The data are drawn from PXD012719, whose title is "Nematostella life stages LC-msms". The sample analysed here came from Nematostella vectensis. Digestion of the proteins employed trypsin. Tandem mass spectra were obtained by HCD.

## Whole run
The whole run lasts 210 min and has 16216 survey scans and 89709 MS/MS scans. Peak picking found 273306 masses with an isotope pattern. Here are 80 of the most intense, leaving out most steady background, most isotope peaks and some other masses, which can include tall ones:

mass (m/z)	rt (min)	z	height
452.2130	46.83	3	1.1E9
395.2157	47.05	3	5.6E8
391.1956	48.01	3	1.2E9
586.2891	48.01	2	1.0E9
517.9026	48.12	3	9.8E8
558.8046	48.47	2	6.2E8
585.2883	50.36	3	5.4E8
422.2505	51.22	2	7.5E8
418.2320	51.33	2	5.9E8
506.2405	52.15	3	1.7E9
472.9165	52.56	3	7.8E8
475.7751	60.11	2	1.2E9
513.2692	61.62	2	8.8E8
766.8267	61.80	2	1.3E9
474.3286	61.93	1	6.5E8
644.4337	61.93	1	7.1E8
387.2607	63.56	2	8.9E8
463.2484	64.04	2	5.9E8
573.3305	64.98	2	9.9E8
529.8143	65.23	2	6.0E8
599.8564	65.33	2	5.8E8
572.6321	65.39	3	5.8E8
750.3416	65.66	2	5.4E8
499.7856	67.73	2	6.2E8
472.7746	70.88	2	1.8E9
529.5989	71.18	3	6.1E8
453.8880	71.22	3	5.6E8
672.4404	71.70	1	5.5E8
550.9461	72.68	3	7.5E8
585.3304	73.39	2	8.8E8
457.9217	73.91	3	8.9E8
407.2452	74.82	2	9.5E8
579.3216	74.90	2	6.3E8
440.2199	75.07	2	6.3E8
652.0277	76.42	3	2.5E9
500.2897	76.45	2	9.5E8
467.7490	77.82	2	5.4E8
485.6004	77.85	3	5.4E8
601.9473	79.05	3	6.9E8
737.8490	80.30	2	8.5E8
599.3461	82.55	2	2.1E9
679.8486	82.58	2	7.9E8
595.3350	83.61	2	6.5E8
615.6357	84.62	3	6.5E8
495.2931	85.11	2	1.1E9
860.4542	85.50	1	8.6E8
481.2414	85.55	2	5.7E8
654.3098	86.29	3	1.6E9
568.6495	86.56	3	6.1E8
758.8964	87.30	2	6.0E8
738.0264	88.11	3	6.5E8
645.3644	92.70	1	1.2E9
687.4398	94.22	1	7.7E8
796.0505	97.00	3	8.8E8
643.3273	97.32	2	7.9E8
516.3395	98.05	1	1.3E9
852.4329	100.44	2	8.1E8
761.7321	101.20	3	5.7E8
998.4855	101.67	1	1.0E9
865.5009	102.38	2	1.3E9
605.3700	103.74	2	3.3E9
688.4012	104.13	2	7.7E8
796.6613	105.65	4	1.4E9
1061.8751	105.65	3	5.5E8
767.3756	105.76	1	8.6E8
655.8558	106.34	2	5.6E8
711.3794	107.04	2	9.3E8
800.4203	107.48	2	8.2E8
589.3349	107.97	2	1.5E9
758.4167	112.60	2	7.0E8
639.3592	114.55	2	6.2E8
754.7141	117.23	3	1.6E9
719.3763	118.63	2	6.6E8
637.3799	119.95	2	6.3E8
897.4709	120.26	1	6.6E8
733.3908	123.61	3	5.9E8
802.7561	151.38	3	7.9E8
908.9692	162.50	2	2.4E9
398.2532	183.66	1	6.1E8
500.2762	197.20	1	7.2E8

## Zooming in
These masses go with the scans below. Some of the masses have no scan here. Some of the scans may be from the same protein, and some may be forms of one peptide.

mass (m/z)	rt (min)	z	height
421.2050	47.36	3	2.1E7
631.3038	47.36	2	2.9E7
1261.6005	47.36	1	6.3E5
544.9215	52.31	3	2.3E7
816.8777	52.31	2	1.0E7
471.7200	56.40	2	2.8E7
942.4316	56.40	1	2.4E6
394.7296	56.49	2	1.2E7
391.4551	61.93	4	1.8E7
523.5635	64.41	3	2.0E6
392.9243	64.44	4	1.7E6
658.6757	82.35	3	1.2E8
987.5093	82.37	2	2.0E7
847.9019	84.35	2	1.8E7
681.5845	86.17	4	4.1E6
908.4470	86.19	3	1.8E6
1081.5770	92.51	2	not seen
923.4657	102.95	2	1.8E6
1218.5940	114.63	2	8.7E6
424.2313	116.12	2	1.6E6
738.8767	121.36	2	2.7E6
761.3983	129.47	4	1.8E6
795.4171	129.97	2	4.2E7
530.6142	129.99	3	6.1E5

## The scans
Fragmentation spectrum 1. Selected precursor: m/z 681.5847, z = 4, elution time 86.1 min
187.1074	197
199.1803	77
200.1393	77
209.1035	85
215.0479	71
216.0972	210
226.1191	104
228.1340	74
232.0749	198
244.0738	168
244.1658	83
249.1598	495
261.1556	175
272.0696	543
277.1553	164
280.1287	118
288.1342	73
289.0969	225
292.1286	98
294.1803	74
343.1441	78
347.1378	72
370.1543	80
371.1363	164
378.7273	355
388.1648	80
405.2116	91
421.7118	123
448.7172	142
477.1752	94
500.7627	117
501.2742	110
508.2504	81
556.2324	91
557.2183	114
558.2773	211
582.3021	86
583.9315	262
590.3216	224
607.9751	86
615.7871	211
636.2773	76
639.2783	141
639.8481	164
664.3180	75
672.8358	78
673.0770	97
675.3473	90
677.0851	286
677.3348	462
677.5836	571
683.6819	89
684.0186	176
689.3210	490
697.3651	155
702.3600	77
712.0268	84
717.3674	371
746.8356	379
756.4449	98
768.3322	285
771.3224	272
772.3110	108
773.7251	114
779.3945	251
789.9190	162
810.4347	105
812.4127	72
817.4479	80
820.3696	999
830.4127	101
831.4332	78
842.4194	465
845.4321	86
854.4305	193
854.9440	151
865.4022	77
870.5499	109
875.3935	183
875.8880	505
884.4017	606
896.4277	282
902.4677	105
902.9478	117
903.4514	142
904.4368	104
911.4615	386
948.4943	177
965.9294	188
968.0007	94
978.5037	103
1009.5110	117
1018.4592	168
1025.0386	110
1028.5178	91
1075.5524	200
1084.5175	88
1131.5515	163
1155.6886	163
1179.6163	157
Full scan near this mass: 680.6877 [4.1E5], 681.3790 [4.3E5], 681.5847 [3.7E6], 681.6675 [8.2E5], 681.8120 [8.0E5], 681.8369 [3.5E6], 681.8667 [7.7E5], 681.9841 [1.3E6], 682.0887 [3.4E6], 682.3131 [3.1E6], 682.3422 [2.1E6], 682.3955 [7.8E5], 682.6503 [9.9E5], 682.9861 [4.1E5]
Call: QC(+57.02)VWTNINEGKDVGLIKEC(+57.02)AFNK
Estimated confidence: 0.99
From: CTHRC1 C-terminal domain-containing protein (NEMVEDRAFT_v1g197953, A7RJB4)
Assigned peaks: 261.1556 = y2; 272.0696 = b2-17; 289.0969 = b2; 370.1543 = b3-18; 371.1363 = b3-17; 388.1648 = b3; 448.7172 = y7^2; 556.2324 = b4-18; 557.2183 = b4-17; 607.9751 = y16^3; 639.8481 = y11^2; 677.0851 = precursor-18^4; 677.3348 = precursor-17^4; 677.5836 = precursor-17^4 isotope; 683.6819 = y18^3; 684.0186 = y18^3 isotope; 697.3651 = y12^2; 717.3674 = y19^3; 768.3322 = y6; 771.3224 = b6-18; 772.3110 = b6-17; 779.3945 = y20^3; 789.9190 = y14^2; 812.4127 = y21^3; 845.4321 = y15-18^2; 854.4305 = y15^2; 884.4017 = b7-18; 896.4277 = y7; 902.4677 = y16-18^2; 902.9478 = y16-17^2; 903.4514 = y16-17^2 isotope; 911.4615 = y16^2; 968.0007 = y17^2; 978.5037 = b17^2; 1009.5110 = y8; 1075.5524 = y19^2; 1179.6163 = y10

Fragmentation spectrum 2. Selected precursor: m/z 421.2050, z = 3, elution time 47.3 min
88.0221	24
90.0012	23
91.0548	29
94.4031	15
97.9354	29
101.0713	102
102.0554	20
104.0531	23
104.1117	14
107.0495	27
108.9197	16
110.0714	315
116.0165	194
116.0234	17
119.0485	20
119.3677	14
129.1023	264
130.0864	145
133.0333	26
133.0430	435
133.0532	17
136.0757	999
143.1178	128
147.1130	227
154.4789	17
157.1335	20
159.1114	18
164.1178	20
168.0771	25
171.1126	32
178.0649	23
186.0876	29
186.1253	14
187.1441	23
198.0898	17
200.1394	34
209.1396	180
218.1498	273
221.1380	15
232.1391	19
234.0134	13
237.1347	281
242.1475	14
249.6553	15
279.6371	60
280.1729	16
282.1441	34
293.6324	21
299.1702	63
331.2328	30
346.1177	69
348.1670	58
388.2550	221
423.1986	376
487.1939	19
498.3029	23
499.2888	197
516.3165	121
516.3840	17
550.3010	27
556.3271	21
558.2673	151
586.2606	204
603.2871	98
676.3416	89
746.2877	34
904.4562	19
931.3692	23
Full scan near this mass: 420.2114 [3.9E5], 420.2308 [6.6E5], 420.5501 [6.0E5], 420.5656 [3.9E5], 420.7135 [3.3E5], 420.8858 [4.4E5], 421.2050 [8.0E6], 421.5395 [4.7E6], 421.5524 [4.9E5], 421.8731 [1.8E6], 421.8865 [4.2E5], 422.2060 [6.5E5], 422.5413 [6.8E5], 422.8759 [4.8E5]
Call: HVEGYC(+57.02)QGIAK
Estimated confidence: 0.99
From: CTHRC1 C-terminal domain-containing protein (NEMVEDRAFT_v1g197953, A7RJB4)
Assigned peaks: 101.0713 = immonium Q; 102.0554 = immonium E; 110.0714 = immonium H; 129.1023 = y1-18; 130.0864 = y1-17; 133.0430 = immonium C(cam); 136.0757 = immonium Y; 143.1178 = int. GI-28; 147.1130 = y1; 171.1126 = int. GI; 186.0876 = int. QG; 200.1394 = y2-18; 209.1396 = a2; 218.1498 = y2; 237.1347 = b2; 242.1475 = int. GIA; 293.6324 = b5^2; 299.1702 = int. QGI; 331.2328 = y3; 346.1177 = int. C(+57.02)QG; 348.1670 = b3-18; 388.2550 = y4; 423.1986 = b4; 499.2888 = y5-17; 516.3165 = y5; 558.2673 = a5; 586.2606 = b5; 676.3416 = y6; 746.2877 = b6; 931.3692 = b8

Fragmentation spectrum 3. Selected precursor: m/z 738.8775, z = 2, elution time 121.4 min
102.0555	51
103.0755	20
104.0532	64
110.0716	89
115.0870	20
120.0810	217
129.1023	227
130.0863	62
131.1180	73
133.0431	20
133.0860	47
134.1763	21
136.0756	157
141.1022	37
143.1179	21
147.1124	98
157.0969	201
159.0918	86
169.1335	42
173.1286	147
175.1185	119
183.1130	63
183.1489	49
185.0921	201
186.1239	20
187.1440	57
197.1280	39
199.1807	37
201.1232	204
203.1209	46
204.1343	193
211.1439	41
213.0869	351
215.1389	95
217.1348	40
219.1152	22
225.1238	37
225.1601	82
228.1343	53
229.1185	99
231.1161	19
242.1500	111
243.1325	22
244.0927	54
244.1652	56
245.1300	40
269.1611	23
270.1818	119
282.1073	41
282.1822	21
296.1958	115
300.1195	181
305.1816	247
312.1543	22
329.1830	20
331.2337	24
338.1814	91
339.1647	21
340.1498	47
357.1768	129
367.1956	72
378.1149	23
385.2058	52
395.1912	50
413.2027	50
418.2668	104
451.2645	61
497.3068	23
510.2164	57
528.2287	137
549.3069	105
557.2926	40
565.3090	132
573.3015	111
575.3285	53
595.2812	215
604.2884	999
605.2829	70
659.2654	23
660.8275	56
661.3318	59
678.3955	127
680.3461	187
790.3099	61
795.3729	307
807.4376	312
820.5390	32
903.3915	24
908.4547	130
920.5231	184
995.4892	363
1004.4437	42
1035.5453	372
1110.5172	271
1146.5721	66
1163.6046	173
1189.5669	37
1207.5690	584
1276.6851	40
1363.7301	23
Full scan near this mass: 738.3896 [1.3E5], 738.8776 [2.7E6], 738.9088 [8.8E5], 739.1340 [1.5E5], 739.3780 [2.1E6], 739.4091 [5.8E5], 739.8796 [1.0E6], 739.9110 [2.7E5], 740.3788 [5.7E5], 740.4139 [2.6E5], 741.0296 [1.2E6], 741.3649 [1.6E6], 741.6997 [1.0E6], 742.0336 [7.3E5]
Call: VGLPDSLDMMLTGK
Estimated confidence: 0.99
From: enoyl-CoA hydratase (NEMVEDRAFT_v1g189124, A7SF39)
Assigned peaks: 104.0532 = immonium M; 129.1023 = a2; 130.0863 = y1-17; 147.1124 = y1; 157.0969 = b2; 173.1286 = int. SL-28; 183.1130 = int. SL-18; 183.1489 = int. LP-28; 185.0921 = int. PD-28; 186.1239 = y2-18; 187.1440 = int. LT-28; 197.1280 = int. LT-18; 201.1232 = int. SL; 204.1343 = y2; 211.1439 = int. LP; 213.0869 = int. PD; 215.1389 = int. LT; 217.1348 = int. ML-28; 229.1185 = int. LD; 245.1300 = int. ML; 270.1818 = b3; 282.1073 = int. PDS-18; 300.1195 = int. PDS; 305.1816 = y3; 378.1149 = int. DMM; 413.2027 = int. LPDS; 418.2668 = y4; 528.2287 = int. PDSLD; 549.3069 = y5; 595.2812 = y11-18^2; 604.2884 = y11^2; 659.2654 = int. PDSLDM; 660.8275 = y12^2; 661.3318 = y12^2 isotope; 680.3461 = y6; 795.3729 = y7; 908.4547 = y8; 995.4892 = y9; 1110.5172 = y10; 1189.5669 = y11-18; 1207.5690 = y11

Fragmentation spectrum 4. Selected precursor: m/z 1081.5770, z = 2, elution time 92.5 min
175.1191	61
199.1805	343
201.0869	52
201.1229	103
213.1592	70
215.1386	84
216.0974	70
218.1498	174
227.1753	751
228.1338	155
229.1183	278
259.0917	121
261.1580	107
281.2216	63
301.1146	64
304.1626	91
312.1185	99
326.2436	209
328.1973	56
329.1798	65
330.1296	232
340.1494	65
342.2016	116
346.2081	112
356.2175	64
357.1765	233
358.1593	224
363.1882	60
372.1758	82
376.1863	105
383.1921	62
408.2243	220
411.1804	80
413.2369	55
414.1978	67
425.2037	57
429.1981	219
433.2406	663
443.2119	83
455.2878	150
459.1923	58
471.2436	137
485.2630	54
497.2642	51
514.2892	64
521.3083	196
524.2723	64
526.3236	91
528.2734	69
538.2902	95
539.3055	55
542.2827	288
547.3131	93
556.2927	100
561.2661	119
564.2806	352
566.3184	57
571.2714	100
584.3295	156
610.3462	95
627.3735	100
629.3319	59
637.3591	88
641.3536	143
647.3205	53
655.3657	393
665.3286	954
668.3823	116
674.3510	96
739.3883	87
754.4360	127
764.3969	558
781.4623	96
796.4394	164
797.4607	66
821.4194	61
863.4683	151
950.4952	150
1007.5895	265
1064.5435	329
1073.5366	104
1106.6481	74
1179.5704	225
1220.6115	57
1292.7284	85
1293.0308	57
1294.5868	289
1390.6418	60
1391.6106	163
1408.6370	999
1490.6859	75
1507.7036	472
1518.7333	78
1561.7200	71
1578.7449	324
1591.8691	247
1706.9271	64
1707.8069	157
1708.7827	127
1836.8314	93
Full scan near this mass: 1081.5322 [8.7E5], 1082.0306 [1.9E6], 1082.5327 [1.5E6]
Call: LNEVDPTTGEVPLHIALSEK
Estimated confidence: 0.90
From: BTB domain-containing protein (NEMVEDRAFT_v1g243624, A7S8R8)
Assigned peaks: 228.1338 = b2; 329.1798 = a3; 340.1494 = b3-17; 357.1765 = b3; 363.1882 = y3; 547.3131 = y5; 571.2714 = b5; 739.3883 = y14-17^2; 796.4394 = y15^2; 797.4607 = y7; 1007.5895 = y9; 1106.6481 = y10; 1292.7284 = y12; 1591.8691 = y15; 1706.9271 = y16

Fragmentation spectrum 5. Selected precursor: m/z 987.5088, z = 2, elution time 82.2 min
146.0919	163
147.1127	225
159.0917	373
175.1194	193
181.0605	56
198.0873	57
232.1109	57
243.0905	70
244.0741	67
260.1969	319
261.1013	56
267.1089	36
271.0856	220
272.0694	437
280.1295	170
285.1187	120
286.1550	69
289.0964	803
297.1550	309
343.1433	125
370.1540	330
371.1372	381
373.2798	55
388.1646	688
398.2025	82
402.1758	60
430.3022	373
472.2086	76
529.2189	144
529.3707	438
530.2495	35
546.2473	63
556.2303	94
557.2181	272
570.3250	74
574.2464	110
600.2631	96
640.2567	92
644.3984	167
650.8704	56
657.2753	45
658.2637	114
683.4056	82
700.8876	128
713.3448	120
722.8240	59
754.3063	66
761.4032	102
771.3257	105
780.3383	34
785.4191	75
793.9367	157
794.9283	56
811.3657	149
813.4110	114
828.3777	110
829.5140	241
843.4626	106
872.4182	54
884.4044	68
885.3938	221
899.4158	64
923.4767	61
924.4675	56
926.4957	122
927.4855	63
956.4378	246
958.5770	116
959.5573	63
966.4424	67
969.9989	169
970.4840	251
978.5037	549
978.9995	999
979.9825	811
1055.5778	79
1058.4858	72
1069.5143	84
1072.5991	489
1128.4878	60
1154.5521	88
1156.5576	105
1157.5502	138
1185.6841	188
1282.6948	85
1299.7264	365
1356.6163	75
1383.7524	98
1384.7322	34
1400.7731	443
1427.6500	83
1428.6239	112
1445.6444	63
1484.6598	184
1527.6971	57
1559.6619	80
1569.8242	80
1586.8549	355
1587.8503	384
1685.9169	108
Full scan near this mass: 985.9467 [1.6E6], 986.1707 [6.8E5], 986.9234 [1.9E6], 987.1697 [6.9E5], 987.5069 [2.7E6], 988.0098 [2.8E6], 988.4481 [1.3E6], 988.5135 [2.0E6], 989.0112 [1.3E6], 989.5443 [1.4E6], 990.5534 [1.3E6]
Against scan 1, the neutral mass is about 749.31 Da lighter. The peaks in common include scan 1's b2 and b3. Moved by the same mass, divided by the ion's charge: scan 1's y8 to 260.1969 (y2 here), y10 to 430.3022 (y4 here), y19^2 to 700.8876 (y13^2 here).
Call: QC(+57.02)VWTNINEGKDVGLIK
Estimated confidence: 0.99
From: CTHRC1 C-terminal domain-containing protein (NEMVEDRAFT_v1g197953, A7RJB4)
Assigned peaks: 147.1127 = y1; 159.0917 = immonium W; 260.1969 = y2; 261.1013 = a2; 271.0856 = b2-18; 272.0694 = b2-17; 286.1550 = int. VW; 289.0964 = b2; 370.1540 = b3-18; 371.1372 = b3-17; 373.2798 = y3; 388.1646 = b3; 402.1758 = int. WTN; 430.3022 = y4; 529.3707 = y5; 546.2473 = a4; 556.2303 = b4-18; 557.2181 = b4-17; 574.2464 = b4; 644.3984 = y6; 657.2753 = b5-18; 658.2637 = b5-17; 700.8876 = y13^2; 771.3257 = b6-18; 785.4191 = y14-17^2; 793.9367 = y14^2; 829.5140 = y8; 843.4626 = y15^2; 884.4044 = b7-18; 885.3938 = b7-17; 923.4767 = y16^2; 978.5037 = precursor-18^2; 978.9995 = precursor-17^2; 1055.5778 = y10-17; 1072.5991 = y10; 1128.4878 = b9-17; 1185.6841 = y11; 1282.6948 = y12-17; 1299.7264 = y12; 1383.7524 = y13-17; 1400.7731 = y13; 1428.6239 = b12-17; 1445.6444 = b12; 1527.6971 = b13-17; 1569.8242 = y14-17; 1586.8549 = y14; 1587.8503 = y14 isotope; 1685.9169 = y15

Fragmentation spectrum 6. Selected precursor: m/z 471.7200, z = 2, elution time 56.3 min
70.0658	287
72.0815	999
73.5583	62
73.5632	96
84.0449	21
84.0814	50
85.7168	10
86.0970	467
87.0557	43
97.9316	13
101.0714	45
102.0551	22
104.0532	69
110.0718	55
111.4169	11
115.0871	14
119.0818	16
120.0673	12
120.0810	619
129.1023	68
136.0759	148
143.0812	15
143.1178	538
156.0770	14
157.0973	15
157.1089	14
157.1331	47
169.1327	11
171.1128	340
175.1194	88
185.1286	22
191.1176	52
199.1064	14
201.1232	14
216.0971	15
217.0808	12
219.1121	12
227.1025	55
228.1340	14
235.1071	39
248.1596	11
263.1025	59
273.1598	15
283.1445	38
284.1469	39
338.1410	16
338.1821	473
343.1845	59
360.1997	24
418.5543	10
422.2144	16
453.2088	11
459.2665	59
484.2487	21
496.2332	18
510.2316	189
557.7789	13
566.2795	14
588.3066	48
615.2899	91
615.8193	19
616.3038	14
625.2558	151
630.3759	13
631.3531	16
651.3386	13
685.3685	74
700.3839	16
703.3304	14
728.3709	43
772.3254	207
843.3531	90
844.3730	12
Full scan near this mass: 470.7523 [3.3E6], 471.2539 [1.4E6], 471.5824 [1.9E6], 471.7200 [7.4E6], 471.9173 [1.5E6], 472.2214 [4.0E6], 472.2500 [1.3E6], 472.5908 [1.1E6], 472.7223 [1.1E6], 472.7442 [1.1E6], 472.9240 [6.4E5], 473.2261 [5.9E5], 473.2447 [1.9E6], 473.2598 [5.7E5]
Call: VAFDGDYR
Estimated confidence: 0.99
From: CTHRC1 C-terminal domain-containing protein (NEMVEDRAFT_v1g197953, A7RJB4)
Assigned peaks: 72.0815 = immonium V; 120.0810 = immonium F; 136.0759 = immonium Y; 143.1178 = a2; 157.1089 = y1-18; 171.1128 = b2; 175.1194 = y1; 191.1176 = int. AF-28; 219.1121 = int. AF; 235.1071 = int. FD-28; 263.1025 = int. FD; 338.1821 = y2; 453.2088 = y3; 510.2316 = y4; 625.2558 = y5; 772.3254 = y6

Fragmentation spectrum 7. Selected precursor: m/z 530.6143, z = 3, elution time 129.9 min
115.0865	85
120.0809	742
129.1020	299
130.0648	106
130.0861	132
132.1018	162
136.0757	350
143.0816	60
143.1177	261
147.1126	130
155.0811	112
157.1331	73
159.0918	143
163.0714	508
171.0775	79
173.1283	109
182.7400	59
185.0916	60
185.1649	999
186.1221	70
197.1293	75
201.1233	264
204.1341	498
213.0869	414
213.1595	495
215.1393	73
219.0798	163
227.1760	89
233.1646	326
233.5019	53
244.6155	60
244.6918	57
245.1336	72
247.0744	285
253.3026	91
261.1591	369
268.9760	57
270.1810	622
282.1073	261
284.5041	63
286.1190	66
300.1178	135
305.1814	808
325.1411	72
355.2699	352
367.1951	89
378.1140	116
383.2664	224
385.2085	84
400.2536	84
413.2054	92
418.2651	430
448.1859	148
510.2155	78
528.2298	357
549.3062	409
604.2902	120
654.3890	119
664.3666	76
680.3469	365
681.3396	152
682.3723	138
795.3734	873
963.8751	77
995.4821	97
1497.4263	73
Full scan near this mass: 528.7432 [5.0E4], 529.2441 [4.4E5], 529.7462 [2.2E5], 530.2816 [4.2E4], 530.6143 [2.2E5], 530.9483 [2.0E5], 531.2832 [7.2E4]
Relative to scan 3, this peptide measures about 113.08 Da heavier. Shared peaks include scan 3's y2, y3, y4, y5, y6, y7, y9 and y11^2. Moved by the same mass: scan 3's b2 to 270.1810 (b3 here), b3 to 383.2664 (b4 here).
Call: LVGLPDSLDMMLTGK
Estimated confidence: 0.99
From: enoyl-CoA hydratase (NEMVEDRAFT_v1g189124, A7SF39)
Assigned peaks: 129.1020 = y1-18; 130.0861 = y1-17; 147.1126 = y1; 185.0916 = int. PD-28; 185.1649 = a2; 186.1221 = y2-18; 197.1293 = int. LT-18; 201.1233 = y4-17^2; 204.1341 = y2; 213.0869 = int. PD; 213.1595 = b2; 215.1393 = int. LT; 219.0798 = int. DM-28; 245.1336 = int. ML; 247.0744 = int. DM; 270.1810 = b3; 282.1073 = int. PDS-18; 300.1178 = int. PDS; 305.1814 = y3; 355.2699 = a4; 378.1140 = int. DMM; 383.2664 = b4; 400.2536 = y4-18; 413.2054 = int. LPDS; 418.2651 = y4; 528.2298 = int. PDSLD; 549.3062 = y5; 604.2902 = y11^2; 664.3666 = b7-18; 680.3469 = y6; 682.3723 = b7; 795.3734 = y7; 995.4821 = y9

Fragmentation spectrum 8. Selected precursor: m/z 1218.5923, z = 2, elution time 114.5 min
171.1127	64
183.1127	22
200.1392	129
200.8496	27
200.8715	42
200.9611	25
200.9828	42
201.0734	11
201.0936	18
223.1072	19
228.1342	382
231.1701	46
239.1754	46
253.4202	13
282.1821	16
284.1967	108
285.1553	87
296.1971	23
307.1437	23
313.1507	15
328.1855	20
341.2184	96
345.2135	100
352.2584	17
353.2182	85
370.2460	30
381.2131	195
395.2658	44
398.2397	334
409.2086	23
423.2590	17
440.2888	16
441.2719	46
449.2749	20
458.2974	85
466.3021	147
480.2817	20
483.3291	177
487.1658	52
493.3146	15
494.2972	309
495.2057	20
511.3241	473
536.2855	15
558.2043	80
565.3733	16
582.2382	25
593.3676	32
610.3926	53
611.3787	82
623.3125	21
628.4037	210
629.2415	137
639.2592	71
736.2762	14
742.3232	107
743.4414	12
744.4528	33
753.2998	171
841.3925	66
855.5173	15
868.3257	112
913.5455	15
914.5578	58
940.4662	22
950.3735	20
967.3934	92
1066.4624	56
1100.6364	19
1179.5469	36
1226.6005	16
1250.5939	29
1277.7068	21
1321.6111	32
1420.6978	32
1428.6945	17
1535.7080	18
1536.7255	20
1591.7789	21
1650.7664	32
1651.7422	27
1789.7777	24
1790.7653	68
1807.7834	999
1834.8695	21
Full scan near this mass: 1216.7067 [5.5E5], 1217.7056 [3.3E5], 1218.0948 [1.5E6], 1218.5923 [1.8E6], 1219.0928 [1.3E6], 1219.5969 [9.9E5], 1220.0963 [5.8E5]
Call: TVADLYDKDLYSDITVSFGGQK with an M+1 precursor
Estimated confidence: 0.60
From: BTB domain-containing protein (NEMVEDRAFT_v1g243624, A7S8R8), if the peptide is right
Assigned peaks: 183.1127 = b2-18; 536.2855 = y5; 623.3125 = y6

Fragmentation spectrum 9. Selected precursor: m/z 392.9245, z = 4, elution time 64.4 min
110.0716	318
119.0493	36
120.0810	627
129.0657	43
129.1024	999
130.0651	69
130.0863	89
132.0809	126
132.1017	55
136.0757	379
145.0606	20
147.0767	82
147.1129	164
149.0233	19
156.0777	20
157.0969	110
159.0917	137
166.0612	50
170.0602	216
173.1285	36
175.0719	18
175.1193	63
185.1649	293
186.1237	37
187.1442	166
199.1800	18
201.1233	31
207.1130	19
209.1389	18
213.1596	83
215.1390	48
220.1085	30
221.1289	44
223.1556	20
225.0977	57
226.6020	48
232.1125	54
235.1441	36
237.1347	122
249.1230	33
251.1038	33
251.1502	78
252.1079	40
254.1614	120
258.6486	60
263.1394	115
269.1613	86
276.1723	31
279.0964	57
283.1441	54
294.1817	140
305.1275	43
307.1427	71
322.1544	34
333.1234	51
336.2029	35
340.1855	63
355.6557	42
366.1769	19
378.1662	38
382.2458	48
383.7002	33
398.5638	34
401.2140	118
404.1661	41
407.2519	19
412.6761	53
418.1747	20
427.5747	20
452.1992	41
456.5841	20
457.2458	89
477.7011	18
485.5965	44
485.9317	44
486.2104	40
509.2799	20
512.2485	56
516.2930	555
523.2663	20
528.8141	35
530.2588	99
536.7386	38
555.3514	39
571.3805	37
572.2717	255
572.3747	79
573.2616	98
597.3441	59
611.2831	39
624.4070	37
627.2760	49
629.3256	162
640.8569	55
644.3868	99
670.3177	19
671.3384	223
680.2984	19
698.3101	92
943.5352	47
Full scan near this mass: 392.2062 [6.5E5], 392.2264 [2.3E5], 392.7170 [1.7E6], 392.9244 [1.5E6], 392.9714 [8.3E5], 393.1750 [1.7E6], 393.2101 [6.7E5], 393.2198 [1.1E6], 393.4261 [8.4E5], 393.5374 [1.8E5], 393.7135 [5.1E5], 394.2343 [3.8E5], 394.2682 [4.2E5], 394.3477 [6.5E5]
Call: WYFTFNHHEC(+57.02)K
Estimated confidence: 0.99
From: CTHRC1 C-terminal domain-containing protein (NEMVEDRAFT_v1g197953, A7RJB4)
Assigned peaks: 110.0716 = immonium H; 120.0810 = immonium F; 129.1024 = y1-18; 130.0863 = y1-17; 136.0757 = immonium Y; 147.1129 = y1; 159.0917 = immonium W; 307.1427 = y2; 322.1544 = a2; 355.6557 = y5^2; 404.1661 = y6-17^2; 412.6761 = y6^2; 418.1747 = y3-18; 477.7011 = y7-17^2; 486.2104 = y7^2; 536.7386 = y8^2

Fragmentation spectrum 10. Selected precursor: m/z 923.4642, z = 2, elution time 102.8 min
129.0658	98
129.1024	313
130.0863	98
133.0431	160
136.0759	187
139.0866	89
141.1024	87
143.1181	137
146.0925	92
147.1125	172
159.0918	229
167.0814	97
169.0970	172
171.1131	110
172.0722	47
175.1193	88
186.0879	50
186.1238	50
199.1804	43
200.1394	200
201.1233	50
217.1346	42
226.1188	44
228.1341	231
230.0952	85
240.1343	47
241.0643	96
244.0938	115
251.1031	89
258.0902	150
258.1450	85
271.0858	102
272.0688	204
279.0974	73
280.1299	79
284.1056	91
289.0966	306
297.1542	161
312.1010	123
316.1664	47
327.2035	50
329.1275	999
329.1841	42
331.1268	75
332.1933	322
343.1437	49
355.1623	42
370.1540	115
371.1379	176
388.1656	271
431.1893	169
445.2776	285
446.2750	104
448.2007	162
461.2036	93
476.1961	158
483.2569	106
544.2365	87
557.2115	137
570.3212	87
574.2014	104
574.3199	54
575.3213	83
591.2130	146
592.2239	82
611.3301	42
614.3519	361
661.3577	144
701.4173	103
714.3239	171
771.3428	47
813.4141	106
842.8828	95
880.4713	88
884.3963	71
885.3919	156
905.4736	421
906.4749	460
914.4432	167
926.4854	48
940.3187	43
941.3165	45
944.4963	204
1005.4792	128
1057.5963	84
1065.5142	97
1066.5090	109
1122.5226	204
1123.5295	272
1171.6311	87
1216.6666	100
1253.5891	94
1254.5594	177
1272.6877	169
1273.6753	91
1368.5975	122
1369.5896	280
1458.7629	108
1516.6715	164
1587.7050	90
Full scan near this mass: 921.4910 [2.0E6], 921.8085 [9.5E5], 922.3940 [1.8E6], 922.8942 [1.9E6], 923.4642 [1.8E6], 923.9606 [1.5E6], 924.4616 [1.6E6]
Relative to scan 5, the neutral mass is about 128.09 Da lighter. Recurring here: that scan's b2 and b3. Moved by the same mass: that scan's y8 to 701.4173 (y7 here), y10 to 944.4963 (y9 here), y11 to 1057.5963 (y10 here), y12 to 1171.6311 (y11 here), y13 to 1272.6877 (y12 here).
Call: QC(+57.02)VWTNINEGKDVGLI
Estimated confidence: 0.90
From: CTHRC1 C-terminal domain-containing protein (NEMVEDRAFT_v1g197953, A7RJB4)
Assigned peaks: 133.0431 = immonium C(cam); 159.0918 = immonium W; 271.0858 = b2-18; 272.0688 = b2-17; 289.0966 = b2; 329.1841 = int. TNI; 370.1540 = b3-18; 371.1379 = b3-17; 388.1656 = b3; 557.2115 = b4-17; 701.4173 = y7; 714.3239 = b12-18^2; 884.3963 = b7-18; 885.3919 = b7-17; 914.4432 = precursor-18^2; 926.4854 = y9-18; 944.4963 = y9; 1057.5963 = y10; 1171.6311 = y11; 1272.6877 = y12; 1458.7629 = y13

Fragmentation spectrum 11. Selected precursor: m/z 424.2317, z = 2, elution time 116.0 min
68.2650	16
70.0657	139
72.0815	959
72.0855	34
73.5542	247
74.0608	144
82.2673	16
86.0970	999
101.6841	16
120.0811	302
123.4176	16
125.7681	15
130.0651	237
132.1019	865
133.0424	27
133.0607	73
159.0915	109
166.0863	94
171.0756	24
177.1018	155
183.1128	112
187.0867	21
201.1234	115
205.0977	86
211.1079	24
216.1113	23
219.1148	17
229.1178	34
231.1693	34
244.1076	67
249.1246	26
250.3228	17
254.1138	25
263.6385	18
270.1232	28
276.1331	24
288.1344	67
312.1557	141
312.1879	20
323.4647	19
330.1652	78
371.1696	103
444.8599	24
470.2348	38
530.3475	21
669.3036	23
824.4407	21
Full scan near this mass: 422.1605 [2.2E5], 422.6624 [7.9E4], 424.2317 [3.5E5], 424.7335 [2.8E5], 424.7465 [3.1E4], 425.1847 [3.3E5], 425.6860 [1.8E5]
Call: no reliable match

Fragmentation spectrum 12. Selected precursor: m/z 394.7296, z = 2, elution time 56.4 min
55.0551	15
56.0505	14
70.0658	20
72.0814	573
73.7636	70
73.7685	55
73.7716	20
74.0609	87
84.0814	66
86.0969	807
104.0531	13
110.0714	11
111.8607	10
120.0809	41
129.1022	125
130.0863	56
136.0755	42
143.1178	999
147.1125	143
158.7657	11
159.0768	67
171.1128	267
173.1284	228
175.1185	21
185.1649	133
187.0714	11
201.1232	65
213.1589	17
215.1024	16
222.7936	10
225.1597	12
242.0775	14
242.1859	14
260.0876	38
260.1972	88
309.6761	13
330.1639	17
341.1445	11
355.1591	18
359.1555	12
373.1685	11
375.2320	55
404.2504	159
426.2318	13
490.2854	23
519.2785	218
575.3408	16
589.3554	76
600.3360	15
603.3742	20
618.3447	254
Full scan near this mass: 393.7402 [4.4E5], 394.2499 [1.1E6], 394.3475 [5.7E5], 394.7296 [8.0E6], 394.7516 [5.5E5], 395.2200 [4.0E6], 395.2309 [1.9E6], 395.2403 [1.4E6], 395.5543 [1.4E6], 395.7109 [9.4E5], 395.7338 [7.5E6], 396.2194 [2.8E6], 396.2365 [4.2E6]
Call: GLVDGSLK
Estimated confidence: 0.95
From: enoyl-CoA hydratase (NEMVEDRAFT_v1g189124, A7SF39)
Assigned peaks: 72.0814 = immonium V; 84.0814 = immonium K-17; 86.0969 = immonium L/I; 129.1022 = y1-18; 130.0863 = y1-17; 143.1178 = a2; 147.1125 = y1; 171.1128 = b2; 173.1284 = int. SL-28; 185.1649 = int. LV-28; 201.1232 = int. SL; 213.1589 = int. LV; 215.1024 = int. VD; 242.0775 = int. DGS-18; 242.1859 = a3; 260.0876 = int. DGS; 260.1972 = y2; 309.6761 = y6^2; 359.1555 = int. VDGS; 373.1685 = int. DGSL; 404.2504 = y4; 519.2785 = y5; 600.3360 = y6-18; 618.3447 = y6

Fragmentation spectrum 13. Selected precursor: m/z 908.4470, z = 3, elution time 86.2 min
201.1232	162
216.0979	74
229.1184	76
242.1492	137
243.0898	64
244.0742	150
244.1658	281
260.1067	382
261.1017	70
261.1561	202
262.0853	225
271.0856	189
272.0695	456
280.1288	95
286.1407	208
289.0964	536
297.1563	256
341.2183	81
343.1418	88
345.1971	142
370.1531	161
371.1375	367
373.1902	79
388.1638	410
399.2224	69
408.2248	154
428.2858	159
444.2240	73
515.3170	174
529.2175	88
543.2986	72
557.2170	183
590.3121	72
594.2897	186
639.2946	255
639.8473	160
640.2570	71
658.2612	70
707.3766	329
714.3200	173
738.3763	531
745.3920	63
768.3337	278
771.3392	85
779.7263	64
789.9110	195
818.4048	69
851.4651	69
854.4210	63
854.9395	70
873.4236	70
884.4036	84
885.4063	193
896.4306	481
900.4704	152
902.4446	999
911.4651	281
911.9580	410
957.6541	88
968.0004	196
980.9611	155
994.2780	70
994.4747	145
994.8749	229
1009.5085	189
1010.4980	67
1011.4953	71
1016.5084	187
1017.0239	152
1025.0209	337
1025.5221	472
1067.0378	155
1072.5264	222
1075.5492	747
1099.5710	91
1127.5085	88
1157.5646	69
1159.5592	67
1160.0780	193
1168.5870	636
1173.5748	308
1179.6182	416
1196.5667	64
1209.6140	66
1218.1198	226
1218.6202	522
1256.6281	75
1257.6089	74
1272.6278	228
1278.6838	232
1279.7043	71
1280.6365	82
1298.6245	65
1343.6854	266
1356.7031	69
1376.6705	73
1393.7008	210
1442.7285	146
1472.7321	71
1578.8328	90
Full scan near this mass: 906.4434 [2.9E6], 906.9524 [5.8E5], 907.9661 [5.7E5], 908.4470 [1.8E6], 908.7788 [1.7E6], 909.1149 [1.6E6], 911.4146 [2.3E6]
The same neutral mass as scan 1, at another charge and at about the same time. The peaks in common include that scan's y7, y8, y10, y11^2, y14^2, y16^2, y17^2 and y19^2.
Call: QC(+57.02)VWTNINEGKDVGLIKEC(+57.02)AFNK
Estimated confidence: 0.99
From: CTHRC1 C-terminal domain-containing protein (NEMVEDRAFT_v1g197953, A7RJB4)
Assigned peaks: 216.0979 = int. TN; 261.1017 = a2; 261.1561 = y2; 271.0856 = b2-18; 272.0695 = b2-17; 289.0964 = b2; 370.1531 = b3-18; 371.1375 = b3-17; 388.1638 = b3; 408.2248 = y3; 557.2170 = b4-17; 590.3121 = y10^2; 639.2946 = y5; 639.8473 = y11^2; 658.2612 = b5-17; 714.3200 = b12-18^2; 768.3337 = y6; 789.9110 = y14^2; 884.4036 = b7-18; 896.4306 = y7; 902.4446 = precursor-18^3; 911.4651 = y16^2; 968.0004 = y17^2; 1009.5085 = y8; 1016.5084 = y18-17^2; 1025.0209 = y18^2; 1025.5221 = y18^2 isotope; 1067.0378 = y19-17^2; 1075.5492 = y19^2; 1127.5085 = b9-18; 1160.0780 = y20-17^2; 1168.5870 = y20^2; 1179.6182 = y10; 1209.6140 = y21-17^2; 1218.1198 = y21^2; 1218.6202 = y21^2 isotope; 1278.6838 = y11; 1376.6705 = y12-17; 1393.7008 = y12; 1578.8328 = y14
Probable co-eluting peptide: MGAIVAVTGDGVNDSPALK/2 at m/z 907.97, with 260.1067 = b3; 373.1902 = b4; 428.2858 = y4; 515.3170 = y5; 543.2986 = b6; 1072.5264 = y11; 1173.5748 = y12; 1343.6854 = y14

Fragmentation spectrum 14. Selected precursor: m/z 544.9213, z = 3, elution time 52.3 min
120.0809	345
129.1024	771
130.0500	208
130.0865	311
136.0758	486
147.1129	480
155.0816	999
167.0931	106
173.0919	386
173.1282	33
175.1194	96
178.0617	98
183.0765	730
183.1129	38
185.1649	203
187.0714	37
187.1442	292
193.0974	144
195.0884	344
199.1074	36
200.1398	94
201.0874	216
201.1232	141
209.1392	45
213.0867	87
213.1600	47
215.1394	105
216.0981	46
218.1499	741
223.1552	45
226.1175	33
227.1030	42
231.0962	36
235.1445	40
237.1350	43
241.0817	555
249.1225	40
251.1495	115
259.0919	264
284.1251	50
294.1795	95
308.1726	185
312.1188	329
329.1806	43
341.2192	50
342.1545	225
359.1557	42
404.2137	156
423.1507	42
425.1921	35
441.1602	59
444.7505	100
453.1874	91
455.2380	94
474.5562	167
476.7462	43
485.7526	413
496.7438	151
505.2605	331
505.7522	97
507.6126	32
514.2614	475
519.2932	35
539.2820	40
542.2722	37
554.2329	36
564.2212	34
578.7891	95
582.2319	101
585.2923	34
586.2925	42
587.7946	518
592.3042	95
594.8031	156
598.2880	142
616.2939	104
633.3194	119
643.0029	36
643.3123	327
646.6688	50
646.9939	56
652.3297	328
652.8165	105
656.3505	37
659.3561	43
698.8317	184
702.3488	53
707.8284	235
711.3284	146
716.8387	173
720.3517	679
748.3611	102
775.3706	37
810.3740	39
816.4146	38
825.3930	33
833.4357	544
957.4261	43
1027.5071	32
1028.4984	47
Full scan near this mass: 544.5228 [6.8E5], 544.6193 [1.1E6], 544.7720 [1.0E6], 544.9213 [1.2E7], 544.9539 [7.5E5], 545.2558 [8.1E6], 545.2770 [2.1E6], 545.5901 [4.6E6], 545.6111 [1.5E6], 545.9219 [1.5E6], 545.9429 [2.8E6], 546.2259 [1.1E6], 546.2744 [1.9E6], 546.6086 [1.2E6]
Call: EAEEFGHLSQTGEAK
Estimated confidence: 0.99
From: enoyl-CoA hydratase (NEMVEDRAFT_v1g189124, A7SF39)
Assigned peaks: 120.0809 = immonium F; 129.1024 = y1-18; 130.0865 = y1-17; 147.1129 = y1; 167.0931 = int. GH-28; 173.0919 = a2; 183.0765 = b2-18; 187.0714 = int. GE; 195.0884 = int. GH; 200.1398 = y2-18; 201.0874 = b2; 201.1232 = y2-17; 216.0981 = int. SQ; 218.1499 = y2; 223.1552 = int. HL-28; 231.0962 = int. EE-28; 241.0817 = int. EE-18; 251.1495 = int. HL; 259.0919 = int. EE; 308.1726 = int. GHL; 312.1188 = b3-18; 329.1806 = y3-18; 342.1545 = int. FGH; 359.1557 = int. TGEA; 404.2137 = y4; 441.1602 = b4-18; 455.2380 = int. FGHL; 476.7462 = y9-18^2; 485.7526 = y9^2; 505.2605 = y5; 505.7522 = y10-17^2; 514.2614 = y10^2; 578.7891 = y11-18^2; 587.7946 = y11^2; 616.2939 = y6-17; 633.3194 = y6; 643.3123 = y12-18^2; 707.8284 = y13-18^2; 716.8387 = y13^2; 720.3517 = y7; 816.4146 = y8-17; 833.4357 = y8; 1027.5071 = y10

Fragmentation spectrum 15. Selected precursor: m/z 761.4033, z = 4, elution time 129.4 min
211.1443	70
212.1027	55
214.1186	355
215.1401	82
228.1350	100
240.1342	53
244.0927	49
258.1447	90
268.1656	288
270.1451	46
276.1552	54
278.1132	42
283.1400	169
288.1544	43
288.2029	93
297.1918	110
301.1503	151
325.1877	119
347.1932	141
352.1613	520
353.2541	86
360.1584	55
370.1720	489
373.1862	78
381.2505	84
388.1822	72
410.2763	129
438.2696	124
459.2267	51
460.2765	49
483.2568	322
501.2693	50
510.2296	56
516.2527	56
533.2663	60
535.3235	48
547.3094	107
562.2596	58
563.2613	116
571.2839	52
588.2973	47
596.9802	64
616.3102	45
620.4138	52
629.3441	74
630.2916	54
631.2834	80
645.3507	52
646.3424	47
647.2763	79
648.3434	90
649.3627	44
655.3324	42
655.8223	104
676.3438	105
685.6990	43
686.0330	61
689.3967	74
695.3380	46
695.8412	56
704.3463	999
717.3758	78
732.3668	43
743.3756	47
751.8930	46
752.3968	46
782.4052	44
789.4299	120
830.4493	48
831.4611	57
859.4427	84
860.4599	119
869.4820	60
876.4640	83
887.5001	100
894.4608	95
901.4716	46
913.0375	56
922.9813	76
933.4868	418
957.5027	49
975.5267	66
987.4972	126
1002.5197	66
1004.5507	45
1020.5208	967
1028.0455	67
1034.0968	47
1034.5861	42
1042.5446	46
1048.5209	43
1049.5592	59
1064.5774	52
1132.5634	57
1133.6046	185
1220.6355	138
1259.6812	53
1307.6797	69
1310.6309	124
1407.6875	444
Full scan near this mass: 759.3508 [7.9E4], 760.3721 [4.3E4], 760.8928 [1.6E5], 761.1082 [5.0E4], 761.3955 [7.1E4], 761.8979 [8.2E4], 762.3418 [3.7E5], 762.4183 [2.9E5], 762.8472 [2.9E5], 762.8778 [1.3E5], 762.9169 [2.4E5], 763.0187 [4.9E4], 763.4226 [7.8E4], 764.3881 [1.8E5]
Call: MGLVDMLVQPLGPGLLPPSENTHQQLEK with an M+1 precursor
Estimated confidence: 0.90
From: enoyl-CoA hydratase (NEMVEDRAFT_v1g189124, A7SF39)
Assigned peaks: 212.1027 = int. GPG; 258.1447 = y2-18; 268.1656 = int. PLG; 276.1552 = y2; 325.1877 = int. VQP; 360.1584 = int. DML; 381.2505 = int. PGLL; 438.2696 = int. LVQP; 459.2267 = int. LVDM; 516.2527 = b5; 535.3235 = int. PLGPGL; 645.3507 = y5; 647.2763 = b6; 655.8223 = y11^2; 685.6990 = y19^3; 686.0330 = y19^3 isotope; 695.3380 = y12-18^2; 695.8412 = y12-17^2; 704.3463 = y12^2; 751.8930 = y13-18^2; 752.3968 = y13-18^2 isotope; 782.4052 = y6; 859.4427 = b8; 894.4608 = y16^2; 922.9813 = y17^2; 987.4972 = b9; 1028.0455 = y19^2; 1310.6309 = y11; 1407.6875 = y12

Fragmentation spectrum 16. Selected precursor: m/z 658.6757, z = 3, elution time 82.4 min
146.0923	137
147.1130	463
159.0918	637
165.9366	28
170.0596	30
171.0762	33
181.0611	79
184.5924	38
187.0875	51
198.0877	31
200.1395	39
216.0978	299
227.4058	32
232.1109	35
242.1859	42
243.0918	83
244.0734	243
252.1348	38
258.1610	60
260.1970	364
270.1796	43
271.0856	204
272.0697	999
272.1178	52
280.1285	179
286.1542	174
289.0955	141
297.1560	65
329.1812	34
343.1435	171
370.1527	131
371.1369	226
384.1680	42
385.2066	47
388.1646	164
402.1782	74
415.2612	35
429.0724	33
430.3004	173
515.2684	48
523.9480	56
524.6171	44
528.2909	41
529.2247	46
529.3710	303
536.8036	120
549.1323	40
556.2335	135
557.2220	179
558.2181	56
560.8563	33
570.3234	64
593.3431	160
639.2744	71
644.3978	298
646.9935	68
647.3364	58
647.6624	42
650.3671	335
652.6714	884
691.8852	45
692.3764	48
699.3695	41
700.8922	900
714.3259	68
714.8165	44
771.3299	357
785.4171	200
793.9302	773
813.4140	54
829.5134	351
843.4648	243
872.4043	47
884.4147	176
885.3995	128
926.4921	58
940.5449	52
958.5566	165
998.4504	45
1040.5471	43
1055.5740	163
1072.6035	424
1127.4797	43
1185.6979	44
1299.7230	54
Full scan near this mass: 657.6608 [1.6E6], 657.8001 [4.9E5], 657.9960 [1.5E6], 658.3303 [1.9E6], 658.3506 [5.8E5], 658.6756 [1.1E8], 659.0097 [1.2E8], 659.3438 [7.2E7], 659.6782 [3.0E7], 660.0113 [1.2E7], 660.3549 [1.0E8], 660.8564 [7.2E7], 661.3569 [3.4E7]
The same neutral mass as scan 5, in a different charge state and at about the same time. The peaks in common include that scan's y5, y6, y8, y10, y12, y13^2, y14^2 and y15^2.
Call: QC(+57.02)VWTNINEGKDVGLIK
Estimated confidence: 0.99
From: CTHRC1 C-terminal domain-containing protein (NEMVEDRAFT_v1g197953, A7RJB4)
Assigned peaks: 147.1130 = y1; 159.0918 = immonium W; 198.0877 = int. TN-18; 216.0978 = int. TN; 242.1859 = y2-18; 258.1610 = int. VW-28; 260.1970 = y2; 270.1796 = int. VGL; 271.0856 = b2-18; 272.0697 = b2-17; 286.1542 = int. VW; 289.0955 = b2; 329.1812 = int. TNI; 370.1527 = b3-18; 371.1369 = b3-17; 384.1680 = int. WTN-18; 385.2066 = int. DVGL; 388.1646 = b3; 402.1782 = int. WTN; 415.2612 = y8^2; 430.3004 = y4; 528.2909 = y10-17^2; 529.3710 = y5; 536.8036 = y10^2; 556.2335 = b4-18; 557.2220 = b4-17; 593.3431 = y11^2; 644.3978 = y6; 650.3671 = y12^2; 652.6714 = precursor-18^3; 691.8852 = y13-18^2; 692.3764 = y13-17^2; 700.8922 = y13^2; 714.3259 = b12-18^2; 714.8165 = b12-17^2; 771.3299 = b6-18; 785.4171 = y14-17^2; 793.9302 = y14^2; 829.5134 = y8; 843.4648 = y15^2; 884.4147 = b7-18; 885.3995 = b7-17; 940.5449 = y9-18; 958.5566 = y9; 998.4504 = b8-18; 1055.5740 = y10-17; 1072.6035 = y10; 1299.7230 = y12

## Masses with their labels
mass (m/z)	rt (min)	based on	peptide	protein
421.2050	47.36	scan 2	HVEGYC(+57.02)QGIAK	CTHRC1 C-terminal domain-containing protein (A7RJB4)
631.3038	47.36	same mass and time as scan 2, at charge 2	HVEGYC(+57.02)QGIAK	CTHRC1 C-terminal domain-containing protein (A7RJB4)
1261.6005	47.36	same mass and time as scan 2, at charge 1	HVEGYC(+57.02)QGIAK	CTHRC1 C-terminal domain-containing protein (A7RJB4)
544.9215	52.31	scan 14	EAEEFGHLSQTGEAK	enoyl-CoA hydratase (A7SF39)
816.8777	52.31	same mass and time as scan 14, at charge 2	EAEEFGHLSQTGEAK	enoyl-CoA hydratase (A7SF39)
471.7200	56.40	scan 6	VAFDGDYR	CTHRC1 C-terminal domain-containing protein (A7RJB4)
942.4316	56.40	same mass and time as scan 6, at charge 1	VAFDGDYR	CTHRC1 C-terminal domain-containing protein (A7RJB4)
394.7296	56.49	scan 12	GLVDGSLK	enoyl-CoA hydratase (A7SF39)
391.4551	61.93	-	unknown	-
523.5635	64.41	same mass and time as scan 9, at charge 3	WYFTFNHHEC(+57.02)K	CTHRC1 C-terminal domain-containing protein (A7RJB4)
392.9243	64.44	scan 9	WYFTFNHHEC(+57.02)K	CTHRC1 C-terminal domain-containing protein (A7RJB4)
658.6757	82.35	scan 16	QC(+57.02)VWTNINEGKDVGLIK	CTHRC1 C-terminal domain-containing protein (A7RJB4)
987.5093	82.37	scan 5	QC(+57.02)VWTNINEGKDVGLIK	CTHRC1 C-terminal domain-containing protein (A7RJB4)
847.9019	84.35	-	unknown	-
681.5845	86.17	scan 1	QC(+57.02)VWTNINEGKDVGLIKEC(+57.02)AFNK	CTHRC1 C-terminal domain-containing protein (A7RJB4)
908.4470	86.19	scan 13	QC(+57.02)VWTNINEGKDVGLIKEC(+57.02)AFNK	CTHRC1 C-terminal domain-containing protein (A7RJB4)
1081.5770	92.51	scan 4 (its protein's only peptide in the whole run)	LNEVDPTTGEVPLHIALSEK	BTB domain-containing protein (A7S8R8) (rests on one peptide)
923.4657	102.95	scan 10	QC(+57.02)VWTNINEGKDVGLI	CTHRC1 C-terminal domain-containing protein (A7RJB4)
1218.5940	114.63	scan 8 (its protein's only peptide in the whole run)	TVADLYDKDLYSDITVSFGGQK with an M+1 precursor (uncertain)	BTB domain-containing protein (A7S8R8), if the peptide is right (rests on one peptide)
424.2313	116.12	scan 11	unknown	-
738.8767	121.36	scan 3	VGLPDSLDMMLTGK	enoyl-CoA hydratase (A7SF39)
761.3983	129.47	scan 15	MGLVDMLVQPLGPGLLPPSENTHQQLEK with an M+1 precursor	enoyl-CoA hydratase (A7SF39)
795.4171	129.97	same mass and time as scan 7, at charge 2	LVGLPDSLDMMLTGK	enoyl-CoA hydratase (A7SF39)
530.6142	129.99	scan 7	LVGLPDSLDMMLTGK	enoyl-CoA hydratase (A7SF39)

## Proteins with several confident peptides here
- Scans 1, 2, 5, 6, 9, 10, 13 and 16: 6 peptides of CTHRC1 C-terminal domain-containing protein (NEMVEDRAFT_v1g197953, A7RJB4). These scans cover residues 76-98, 107-114, 127-137 and 162-172 of its 216 residues.
- Scans 3, 7, 12, 14 and 15: 5 peptides of enoyl-CoA hydratase (NEMVEDRAFT_v1g189124, A7SF39). These scans cover residues 199-213, 223-250, 258-265 and 334-348 of its 455 residues.